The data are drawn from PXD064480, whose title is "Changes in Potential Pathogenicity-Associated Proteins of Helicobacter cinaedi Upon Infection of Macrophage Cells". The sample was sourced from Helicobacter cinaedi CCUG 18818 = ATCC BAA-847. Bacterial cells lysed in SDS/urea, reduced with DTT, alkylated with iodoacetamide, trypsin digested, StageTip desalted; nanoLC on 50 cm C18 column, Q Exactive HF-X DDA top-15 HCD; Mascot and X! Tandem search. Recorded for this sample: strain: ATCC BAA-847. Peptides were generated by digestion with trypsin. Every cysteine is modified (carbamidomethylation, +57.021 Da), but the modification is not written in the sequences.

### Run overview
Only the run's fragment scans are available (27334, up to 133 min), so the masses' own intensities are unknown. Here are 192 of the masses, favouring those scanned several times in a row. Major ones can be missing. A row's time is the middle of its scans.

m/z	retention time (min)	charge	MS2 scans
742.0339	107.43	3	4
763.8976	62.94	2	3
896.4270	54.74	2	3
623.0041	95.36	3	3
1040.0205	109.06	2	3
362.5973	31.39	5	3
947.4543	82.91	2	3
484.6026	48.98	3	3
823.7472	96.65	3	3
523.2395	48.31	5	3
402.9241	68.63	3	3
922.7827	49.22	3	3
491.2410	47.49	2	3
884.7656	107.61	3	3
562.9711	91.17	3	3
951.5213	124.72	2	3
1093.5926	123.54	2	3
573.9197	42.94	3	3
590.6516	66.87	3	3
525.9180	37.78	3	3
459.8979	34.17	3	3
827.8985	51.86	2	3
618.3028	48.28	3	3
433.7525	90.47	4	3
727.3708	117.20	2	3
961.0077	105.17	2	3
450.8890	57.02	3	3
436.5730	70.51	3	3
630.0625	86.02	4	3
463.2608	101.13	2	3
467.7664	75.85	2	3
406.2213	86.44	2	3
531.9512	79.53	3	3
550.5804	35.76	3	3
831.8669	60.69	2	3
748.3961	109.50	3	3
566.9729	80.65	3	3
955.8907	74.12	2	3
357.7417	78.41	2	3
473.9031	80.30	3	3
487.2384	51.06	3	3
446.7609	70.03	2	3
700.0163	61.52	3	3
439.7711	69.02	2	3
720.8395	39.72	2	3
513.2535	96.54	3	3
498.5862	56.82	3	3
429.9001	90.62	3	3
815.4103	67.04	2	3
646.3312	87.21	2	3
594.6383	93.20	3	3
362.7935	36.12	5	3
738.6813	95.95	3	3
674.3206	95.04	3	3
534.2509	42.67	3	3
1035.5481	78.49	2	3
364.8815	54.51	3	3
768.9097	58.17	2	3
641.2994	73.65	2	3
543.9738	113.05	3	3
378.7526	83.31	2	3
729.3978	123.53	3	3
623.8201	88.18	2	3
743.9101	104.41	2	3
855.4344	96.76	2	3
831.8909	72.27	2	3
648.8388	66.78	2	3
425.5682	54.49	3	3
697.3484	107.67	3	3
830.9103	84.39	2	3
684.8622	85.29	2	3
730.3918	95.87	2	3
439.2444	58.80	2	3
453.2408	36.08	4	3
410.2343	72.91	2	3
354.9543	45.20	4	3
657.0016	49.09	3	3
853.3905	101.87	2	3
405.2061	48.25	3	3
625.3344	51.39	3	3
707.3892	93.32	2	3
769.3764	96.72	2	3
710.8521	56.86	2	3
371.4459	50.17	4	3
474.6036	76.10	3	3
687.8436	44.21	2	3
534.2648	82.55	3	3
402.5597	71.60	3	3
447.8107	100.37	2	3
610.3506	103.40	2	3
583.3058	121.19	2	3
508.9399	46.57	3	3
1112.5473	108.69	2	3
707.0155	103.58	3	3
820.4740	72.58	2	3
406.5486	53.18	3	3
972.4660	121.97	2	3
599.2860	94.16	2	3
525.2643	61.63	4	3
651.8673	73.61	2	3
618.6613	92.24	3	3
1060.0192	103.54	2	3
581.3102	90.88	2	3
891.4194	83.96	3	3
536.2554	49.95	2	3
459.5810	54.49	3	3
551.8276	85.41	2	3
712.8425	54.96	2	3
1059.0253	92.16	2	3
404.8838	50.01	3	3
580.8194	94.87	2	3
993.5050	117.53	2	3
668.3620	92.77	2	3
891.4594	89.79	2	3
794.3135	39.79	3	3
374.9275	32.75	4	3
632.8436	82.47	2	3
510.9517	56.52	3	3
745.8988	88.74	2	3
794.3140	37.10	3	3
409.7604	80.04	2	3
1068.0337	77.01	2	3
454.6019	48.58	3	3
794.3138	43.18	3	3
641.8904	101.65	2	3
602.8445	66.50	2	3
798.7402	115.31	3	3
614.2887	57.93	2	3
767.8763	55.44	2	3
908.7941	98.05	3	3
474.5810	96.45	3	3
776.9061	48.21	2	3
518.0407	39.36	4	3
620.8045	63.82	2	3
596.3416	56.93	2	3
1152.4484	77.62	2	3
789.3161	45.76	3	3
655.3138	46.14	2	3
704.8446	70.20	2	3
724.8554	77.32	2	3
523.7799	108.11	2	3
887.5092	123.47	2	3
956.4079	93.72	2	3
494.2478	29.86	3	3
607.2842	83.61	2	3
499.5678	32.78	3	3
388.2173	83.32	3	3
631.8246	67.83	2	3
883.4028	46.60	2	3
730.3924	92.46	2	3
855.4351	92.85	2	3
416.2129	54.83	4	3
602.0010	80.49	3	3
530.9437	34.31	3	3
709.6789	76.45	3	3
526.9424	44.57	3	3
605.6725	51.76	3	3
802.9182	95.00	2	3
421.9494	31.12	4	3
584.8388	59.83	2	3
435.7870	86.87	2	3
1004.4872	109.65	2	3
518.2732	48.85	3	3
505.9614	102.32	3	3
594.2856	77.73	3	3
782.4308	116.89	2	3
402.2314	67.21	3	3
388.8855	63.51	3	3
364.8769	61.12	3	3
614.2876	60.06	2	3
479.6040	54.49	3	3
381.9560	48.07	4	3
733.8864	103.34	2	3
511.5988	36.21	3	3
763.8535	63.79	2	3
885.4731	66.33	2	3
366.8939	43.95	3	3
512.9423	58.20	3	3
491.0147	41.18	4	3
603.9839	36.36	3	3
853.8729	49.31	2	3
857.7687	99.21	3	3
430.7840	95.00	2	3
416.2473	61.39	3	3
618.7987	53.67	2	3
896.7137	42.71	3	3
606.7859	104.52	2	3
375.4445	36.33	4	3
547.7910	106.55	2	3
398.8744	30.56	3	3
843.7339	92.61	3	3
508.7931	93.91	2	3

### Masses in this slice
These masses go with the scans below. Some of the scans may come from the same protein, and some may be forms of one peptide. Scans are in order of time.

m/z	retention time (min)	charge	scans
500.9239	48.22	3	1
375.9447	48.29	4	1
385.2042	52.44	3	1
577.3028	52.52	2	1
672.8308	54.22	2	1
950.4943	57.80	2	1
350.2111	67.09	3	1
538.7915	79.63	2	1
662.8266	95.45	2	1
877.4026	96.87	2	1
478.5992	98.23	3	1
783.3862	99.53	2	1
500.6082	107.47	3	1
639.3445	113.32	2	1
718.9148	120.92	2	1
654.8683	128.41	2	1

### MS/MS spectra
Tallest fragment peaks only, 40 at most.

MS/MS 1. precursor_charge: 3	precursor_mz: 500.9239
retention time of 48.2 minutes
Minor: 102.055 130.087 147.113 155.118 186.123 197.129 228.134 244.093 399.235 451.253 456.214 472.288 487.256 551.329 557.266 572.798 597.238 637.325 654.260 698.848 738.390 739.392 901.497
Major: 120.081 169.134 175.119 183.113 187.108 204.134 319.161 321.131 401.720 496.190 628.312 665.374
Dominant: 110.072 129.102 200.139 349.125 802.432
Interpreted peaks: y1 175.119, y4 551.329, y5 665.374, y6 802.432, y6^2+ 401.720, y7 901.497, y7^2+ 451.253, y9^2+ 572.798, b2 228.134, y10-H2O^2+ 628.312, a2 200.139, internal EN 244.093, imm E 102.055, imm H 110.072, imm F 120.081
Top candidate: NLENEVHNTFKR [99%]
From: Ribonuclease J (rnj, A0AAI8MQ03)

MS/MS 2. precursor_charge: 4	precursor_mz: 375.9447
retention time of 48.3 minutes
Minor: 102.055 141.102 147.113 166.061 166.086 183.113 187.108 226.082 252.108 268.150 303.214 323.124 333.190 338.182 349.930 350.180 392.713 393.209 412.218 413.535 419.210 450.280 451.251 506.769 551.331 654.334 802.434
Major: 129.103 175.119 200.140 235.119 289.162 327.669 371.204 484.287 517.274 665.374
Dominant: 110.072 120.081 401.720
The same neutral mass as scan 1, in a different charge state and at about the same time. Shared peaks include scan 1's y1, y4, y5, y6, y6^2+ and y7^2+.
Interpreted peaks: y1 175.119, y2 303.214, y3 450.280, y4 551.331, y5 665.374, y5^2+ 333.190, y6 802.434, y6^2+ 401.720, y6^3+ 268.150, y7^2+ 451.251, y6-H2O^2+ 392.713, y6-NH3^2+ 393.209, y8-H2O^2+ 506.769, a2 200.140, internal HN 252.108, imm E 102.055, imm H 110.072, imm F 120.081
Top candidate: NLENEVHNTFKR [99%]
From: Ribonuclease J (rnj, A0AAI8MQ03)

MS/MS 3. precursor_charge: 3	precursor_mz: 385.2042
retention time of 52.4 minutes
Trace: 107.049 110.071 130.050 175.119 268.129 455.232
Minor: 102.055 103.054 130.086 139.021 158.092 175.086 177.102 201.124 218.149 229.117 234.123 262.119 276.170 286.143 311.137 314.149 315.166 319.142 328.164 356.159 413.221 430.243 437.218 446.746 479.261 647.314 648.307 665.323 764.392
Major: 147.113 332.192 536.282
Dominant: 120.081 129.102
Interpreted peaks: y1 147.113, y2 218.149, y3 332.192, y4 479.261, y5 536.282, y6 665.323, y7 764.392, y8^2+ 446.746, b2 262.119, y1-H2O 129.102, y1-NH3 130.086, y2-NH3 201.124, y3-NH3 315.166, y6-H2O 647.314, a2 234.123, internal VE 229.117, internal FK 276.170, internal GFN 319.142, imm E 102.055, imm F 120.081
Top candidate: NFKVEGFNAK [99%]
From: Ribonuclease J (rnj, A0AAI8MQ03)

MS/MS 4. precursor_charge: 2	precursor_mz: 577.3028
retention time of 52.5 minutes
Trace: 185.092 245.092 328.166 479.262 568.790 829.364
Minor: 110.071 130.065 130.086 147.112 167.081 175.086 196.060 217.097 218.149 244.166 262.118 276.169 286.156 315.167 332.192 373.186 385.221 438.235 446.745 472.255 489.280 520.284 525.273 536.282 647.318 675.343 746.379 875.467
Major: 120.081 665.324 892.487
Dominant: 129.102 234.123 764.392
The same neutral mass as scan 3, at another charge and at about the same time. Shared peaks include that scan's y1, y2, y3, y4, y5, y6, y7 and y8^2+.
Interpreted peaks: y1 147.112, y2 218.149, y3 332.192, y4 479.262, y5 536.282, y6 665.324, y7 764.392, y8 892.487, y8^2+ 446.745, y9^2+ 520.284, b2 262.118, b4 489.280, b6 675.343, y1-H2O 129.102, y1-NH3 130.086, y3-NH3 315.167, y6-H2O 647.318, y7-H2O 746.379, y8-NH3 875.467, y8-NH3^2+ 438.235, b2-NH3 245.092, b3-NH3 373.186, b4-NH3 472.255, a2 234.123, prec-NH3^2+ 568.790, internal FK 276.169, imm F 120.081
Top candidate: NFKVEGFNAK [99%]
From: Ribonuclease J (rnj, A0AAI8MQ03)

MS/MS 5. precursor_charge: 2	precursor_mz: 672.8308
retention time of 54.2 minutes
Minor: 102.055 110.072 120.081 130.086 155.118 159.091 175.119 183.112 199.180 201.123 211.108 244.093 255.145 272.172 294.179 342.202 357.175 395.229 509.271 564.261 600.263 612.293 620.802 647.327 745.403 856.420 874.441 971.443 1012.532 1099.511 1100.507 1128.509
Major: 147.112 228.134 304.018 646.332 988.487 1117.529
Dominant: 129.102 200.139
Against scan 2, the neutral mass is about 156.10 Da lighter. Shifted by that mass: scan 2's y2 to 147.112 (y1 here), y3 to 294.179 (y2 here), y4 to 395.229 (y3 here), y5 to 509.271 (y4 here), y6 to 646.332 (y5 here).
Interpreted peaks: y1 147.112, y2 294.179, y3 395.229, y4 509.271, y5 646.332, y6 745.403, y7 874.441, y8 988.487, y9 1117.529, b2 228.134, b3 357.175, b5 600.263, y1-H2O 129.102, y1-NH3 130.086, y7-H2O 856.420, y8-NH3 971.443, y9-H2O 1099.511, y9-NH3 1100.507, b2-NH3 211.108, a2 200.139, internal EN 244.093, imm E 102.055, imm H 110.072, imm F 120.081
Top candidate: NLENEVHNTFK [99%]
From: Ribonuclease J (rnj, A0AAI8MQ03)

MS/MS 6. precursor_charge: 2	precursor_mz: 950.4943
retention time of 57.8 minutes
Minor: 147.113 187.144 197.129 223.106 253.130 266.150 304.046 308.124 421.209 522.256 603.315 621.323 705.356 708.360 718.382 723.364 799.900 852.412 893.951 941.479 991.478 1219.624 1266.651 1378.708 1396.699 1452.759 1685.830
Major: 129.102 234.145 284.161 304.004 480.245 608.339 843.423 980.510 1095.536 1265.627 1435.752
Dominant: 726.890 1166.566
Interpreted peaks: y1 147.113, y4 480.245, y5 608.339, y6 723.364, y7 852.412, y8 980.510, y9 1095.536, y10 1166.566, y11 1265.627, y12 1378.708, y13 1435.752, y13^2+ 718.382, y14^2+ 799.900, y15 1685.830, y15^2+ 843.423, y16^2+ 893.951, b5 522.256, y1-H2O 129.102, y6-H2O 705.356, b2-H2O 197.129, b3-H2O 284.161, a2 187.144, prec-H2O^2+ 941.479, internal SYG 308.124, internal SYGL 421.209
Top candidate: ITSYGLVADKEDKGFEK [99%]
From: Ribonuclease J (rnj, A0AAI8MQ03)

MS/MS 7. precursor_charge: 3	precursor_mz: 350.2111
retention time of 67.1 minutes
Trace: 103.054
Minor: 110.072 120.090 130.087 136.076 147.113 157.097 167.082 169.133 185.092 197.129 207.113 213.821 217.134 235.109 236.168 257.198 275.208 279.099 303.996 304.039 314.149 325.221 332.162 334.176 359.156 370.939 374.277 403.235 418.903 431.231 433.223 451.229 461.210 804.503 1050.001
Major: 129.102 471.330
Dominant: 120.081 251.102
Interpreted peaks: y1 147.113, y2 275.208, y3 374.277, y4 471.330, y4^2+ 236.168, y7 804.503, b3 332.162, y1-H2O 129.102, y1-NH3 130.087, y2-H2O 257.198, b3-H2O 314.149, a2 217.134, internal PS-CO 157.097, internal PS-H2O 167.082, internal VP-CO 169.133, internal PS 185.092, internal VP 197.129, internal SF-CO 207.113, internal SF 235.109, internal SFV 334.176, internal PSFV 431.231, imm F 120.081
Top candidate: FPSFVPVKK [99%]
From: Patatin family phospholipase (HCBAA847_0958, A0AAI8MME8)

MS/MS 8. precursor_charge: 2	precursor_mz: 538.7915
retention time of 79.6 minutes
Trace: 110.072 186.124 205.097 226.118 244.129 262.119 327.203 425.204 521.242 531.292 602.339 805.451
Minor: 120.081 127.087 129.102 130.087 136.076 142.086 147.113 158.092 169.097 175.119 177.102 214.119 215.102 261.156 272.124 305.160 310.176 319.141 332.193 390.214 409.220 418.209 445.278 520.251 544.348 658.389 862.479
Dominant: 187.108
Interpreted peaks: y1 147.113, y2 261.156, y3 332.193, y4 445.278, y5 544.348, y6 658.389, y7 805.451, y8 862.479, b2 215.102, b3 272.124, y1-H2O 129.102, y1-NH3 130.087, a2 187.108, a3 244.129, internal GF-CO 177.102, internal NV-CO 186.124, internal GF 205.097, internal NV 214.119, internal FN 262.119, internal GFN 319.141, internal NVI 327.203, internal VGFN 418.209, imm F 120.081
Top candidate: DVGFNVIANK [99%]
From: Penicillin-binding protein (HCBAA847_1188, A0AAI8MNZ9)

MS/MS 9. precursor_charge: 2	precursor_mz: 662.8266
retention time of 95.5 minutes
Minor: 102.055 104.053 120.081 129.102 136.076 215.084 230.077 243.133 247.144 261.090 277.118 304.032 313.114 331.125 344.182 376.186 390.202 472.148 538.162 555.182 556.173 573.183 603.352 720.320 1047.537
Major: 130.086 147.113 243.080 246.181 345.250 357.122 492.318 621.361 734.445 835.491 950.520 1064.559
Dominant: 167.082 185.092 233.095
Interpreted peaks: y1 147.113, y2 246.181, y3 345.250, y4 492.318, y5 621.361, y6 734.445, y7 835.491, y8 950.520, y9 1064.559, b2 261.090, y1-H2O 129.102, y1-NH3 130.086, y5-H2O 603.352, y9-NH3 1047.537, b2-H2O 243.080, b3-H2O 357.122, b4-H2O 472.148, a1 102.055, a2 233.095, internal ND 230.077, internal LE 243.133, internal FV 247.144, internal EF 277.118, internal NDT-H2O 313.114, internal NDT 331.125, internal TLE 344.182, internal EFV 376.186, internal LEF 390.202, imm M 104.053, imm F 120.081
Top candidate: EMNDTLEFVVK [99%]
From: Ribonuclease J (rnj, A0AAI8MQ03)

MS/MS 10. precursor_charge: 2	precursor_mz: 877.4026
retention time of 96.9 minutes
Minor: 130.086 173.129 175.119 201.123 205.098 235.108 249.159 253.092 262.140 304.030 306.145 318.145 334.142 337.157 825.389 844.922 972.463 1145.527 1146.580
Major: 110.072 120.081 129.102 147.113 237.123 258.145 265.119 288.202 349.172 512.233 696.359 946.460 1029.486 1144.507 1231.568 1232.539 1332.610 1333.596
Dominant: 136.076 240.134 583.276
Interpreted peaks: y1 147.113, y2 262.140, y3 349.172, y4 512.233, y5 583.276, y6 696.359, y7 825.389, y8 972.463, y9 1029.486, y10 1144.507, y11 1231.568, y12 1332.610, b3 258.145, y1-H2O 129.102, y1-NH3 130.086, b3-H2O 240.134, internal SL-CO 173.129, internal SL 201.123, internal GF 205.098, internal AY 235.108, internal YT-CO 237.123, internal YT 265.119, internal GFE 334.142, imm F 120.081, imm Y 136.076
Top candidate: GSLYTSDGFEIAYSDK selected as M+1 [99%]
From: Penicillin-binding protein (HCBAA847_1188, A0AAI8MNZ9)

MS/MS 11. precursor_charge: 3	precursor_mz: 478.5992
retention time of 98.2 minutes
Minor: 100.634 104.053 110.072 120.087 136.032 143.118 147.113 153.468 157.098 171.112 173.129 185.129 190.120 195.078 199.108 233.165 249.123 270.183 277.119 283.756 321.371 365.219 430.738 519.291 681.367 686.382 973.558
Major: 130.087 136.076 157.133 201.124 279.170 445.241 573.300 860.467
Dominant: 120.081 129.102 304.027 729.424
Interpreted peaks: y4 519.291, y6 729.424, y6^2+ 365.219, y7 860.467, y7^2+ 430.738, y8 973.558, b2 185.129, a2 157.133, imm M 104.053, imm F 120.081
Top candidate: ALEFIMPLESKR [90%]
From: Patatin family phospholipase (HCBAA847_0958, A0AAI8MME8)

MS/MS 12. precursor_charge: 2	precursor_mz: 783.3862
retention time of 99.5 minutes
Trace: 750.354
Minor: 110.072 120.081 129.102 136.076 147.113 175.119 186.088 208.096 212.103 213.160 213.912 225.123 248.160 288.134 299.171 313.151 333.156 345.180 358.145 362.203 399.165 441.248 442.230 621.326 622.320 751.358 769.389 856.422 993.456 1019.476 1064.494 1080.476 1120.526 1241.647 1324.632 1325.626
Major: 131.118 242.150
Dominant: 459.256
Interpreted peaks: y1 147.113, y2 248.160, y3 362.203, y4 459.256, y5 622.320, y6 769.389, y7 856.422, y8 1019.476, y9 1120.526, y11 1324.632, b2 242.150, b3 299.171, y1-H2O 129.102, y3-NH3 345.180, y4-H2O 441.248, y4-NH3 442.230, b2-NH3 225.123, internal QG 186.088, internal PN 212.103, internal PNT 313.151, internal QGF 333.156, imm F 120.081, imm Y 136.076, y11 M+1 1325.626
Top candidate: LQGFTYSFYPNTK [99%]
From: Patatin family phospholipase (HCBAA847_0958, A0AAI8MME8)

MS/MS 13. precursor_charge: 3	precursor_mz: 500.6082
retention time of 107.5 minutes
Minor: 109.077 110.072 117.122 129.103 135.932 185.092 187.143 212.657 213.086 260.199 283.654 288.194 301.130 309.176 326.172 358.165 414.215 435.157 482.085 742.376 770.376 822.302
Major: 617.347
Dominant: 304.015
Interpreted peaks: y2 260.199, y5 617.347, y5^2+ 309.176, b3 414.215, b6 770.376, y1-H2O 129.103, imm H 110.072
Top candidate: IYHLNEIIDELK [90%]
From: Patatin family phospholipase (HCBAA847_0958, A0AAI8MME8)

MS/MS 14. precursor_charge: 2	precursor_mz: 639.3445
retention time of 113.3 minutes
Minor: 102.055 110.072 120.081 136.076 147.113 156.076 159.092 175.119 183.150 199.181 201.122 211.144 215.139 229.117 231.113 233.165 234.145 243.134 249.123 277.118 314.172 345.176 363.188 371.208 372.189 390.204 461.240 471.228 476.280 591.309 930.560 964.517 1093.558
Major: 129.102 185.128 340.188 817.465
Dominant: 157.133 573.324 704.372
Against scan 11, this peptide measures about 156.10 Da lighter. The peaks in common include that scan's b2. Moved by the same mass: that scan's y4 to 363.188 (y3 here), y6 to 573.324 (y5 here), y7 to 704.372 (y6 here).
Interpreted peaks: y1 147.113, y2 234.145, y3 363.188, y5 573.324, y6 704.372, y8 964.517, y9 1093.558, b2 185.128, b3 314.172, b4 461.240, y1-H2O 129.102, y3-H2O 345.176, a2 157.133, internal PL-CO 183.150, internal PL 211.144, internal LE-CO 215.139, internal LE 243.134, internal EF-CO 249.123, internal EF 277.118, internal PLE 340.188, internal LEF 390.204, internal MPLE 471.228, imm E 102.055, imm F 120.081
Top candidate: ALEFIMPLESK [99%]
From: Patatin family phospholipase (HCBAA847_0958, A0AAI8MME8)

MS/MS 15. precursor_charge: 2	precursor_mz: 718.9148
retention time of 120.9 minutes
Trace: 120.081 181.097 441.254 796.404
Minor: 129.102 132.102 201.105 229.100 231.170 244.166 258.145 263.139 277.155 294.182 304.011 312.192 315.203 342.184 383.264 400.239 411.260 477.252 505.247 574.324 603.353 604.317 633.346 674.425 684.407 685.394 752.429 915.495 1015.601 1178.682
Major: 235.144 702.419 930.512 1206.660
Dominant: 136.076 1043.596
Interpreted peaks: y1 132.102, y2 231.170, b5 603.353, b6 702.419, b7^2+ 400.239, b8 930.512, b9 1043.596, b10 1206.660, b6-H2O 684.407, b6-NH3 685.394, a6 674.425, a9 1015.601, internal PM-CO 201.105, internal PM 229.100, internal YV-CO 235.144, internal YV 263.139, internal IY 277.155, internal PTI-H2O 294.182, internal PTI 312.192, internal PMI 342.184, internal PTIV 411.260, internal IVPM 441.254, internal PMIY 505.247, internal PMIYV 604.317, imm Y 136.076
Top candidate: KYPTIVPMIYVI [99%]
From: Ribonuclease J (rnj, A0AAI8MQ03)

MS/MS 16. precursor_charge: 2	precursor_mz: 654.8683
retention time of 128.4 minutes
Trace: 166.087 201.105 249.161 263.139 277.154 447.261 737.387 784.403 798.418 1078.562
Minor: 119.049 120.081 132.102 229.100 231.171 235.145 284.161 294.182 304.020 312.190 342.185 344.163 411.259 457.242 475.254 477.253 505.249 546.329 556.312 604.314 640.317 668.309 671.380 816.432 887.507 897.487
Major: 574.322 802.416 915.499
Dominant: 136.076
Against scan 15, this peptide measures about 128.09 Da lighter. Shared peaks include scan 15's y1 and y2. Shifted by that mass: scan 15's b5 to 475.254 (b4 here), b6 to 574.322 (b5 here), b8 to 802.416 (b7 here), b9 to 915.499 (b8 here), b10 to 1078.562 (b9 here).
Interpreted peaks: y1 132.102, y2 231.171, b4 475.254, b5 574.322, b6 671.380, b7 802.416, b8 915.499, b9 1078.562, b3-H2O 344.163, b4-H2O 457.242, b5-H2O 556.312, b7-H2O 784.403, b8-H2O 897.487, a4 447.261, a5 546.329, a8 887.507, internal PM-CO 201.105, internal PM 229.100, internal YV-CO 235.145, internal IY-CO 249.161, internal YV 263.139, internal IY 277.154, internal PTI-H2O 294.182, internal PTI 312.190, internal PMI 342.185, internal PTIV 411.259, internal PMIY 505.249, internal PMIYV 604.314, imm Y 136.076
Top candidate: YPTIVPMIYVI [98%]
From: Ribonuclease J (rnj, A0AAI8MQ03)

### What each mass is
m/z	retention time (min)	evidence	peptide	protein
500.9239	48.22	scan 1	NLENEVHNTFKR	rnj
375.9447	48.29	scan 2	NLENEVHNTFKR	rnj
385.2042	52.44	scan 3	NFKVEGFNAK	rnj
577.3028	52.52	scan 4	NFKVEGFNAK	rnj
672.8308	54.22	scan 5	NLENEVHNTFK	rnj
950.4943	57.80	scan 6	ITSYGLVADKEDKGFEK	rnj
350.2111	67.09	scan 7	FPSFVPVKK	Patatin family phospholipase (A0AAI8MME8)
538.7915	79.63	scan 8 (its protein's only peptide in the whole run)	DVGFNVIANK	Penicillin-binding protein (A0AAI8MNZ9) (rests on one peptide)
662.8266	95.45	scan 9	EMNDTLEFVVK	rnj
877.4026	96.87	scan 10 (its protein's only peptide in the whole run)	GSLYTSDGFEIAYSDK selected as M+1	Penicillin-binding protein (A0AAI8MNZ9) (rests on one peptide)
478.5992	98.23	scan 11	ALEFIMPLESKR	Patatin family phospholipase (A0AAI8MME8)
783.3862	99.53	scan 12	LQGFTYSFYPNTK	Patatin family phospholipase (A0AAI8MME8)
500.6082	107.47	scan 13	IYHLNEIIDELK	Patatin family phospholipase (A0AAI8MME8)
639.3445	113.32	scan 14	ALEFIMPLESK	Patatin family phospholipase (A0AAI8MME8)
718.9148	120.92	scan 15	KYPTIVPMIYVI	rnj
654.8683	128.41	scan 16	YPTIVPMIYVI	rnj

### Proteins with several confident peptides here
- Scans 1, 2, 3, 4, 5, 6, 9, 15 and 16: 7 peptides of Ribonuclease J (rnj, A0AAI8MQ03). These scans cover residues 644-693 and 701-712 of its 712 residues.
- Scans 7, 11, 12, 13 and 14: 5 peptides of Patatin family phospholipase (HCBAA847_0958, A0AAI8MME8). These scans cover residues 132-140, 252-264, 298-309 and 363-374 of its 419 residues.
- Scans 8 and 10: 2 peptides of Penicillin-binding protein (HCBAA847_1188, A0AAI8MNZ9). These scans cover residues 53-68 and 217-226 of its 593 residues.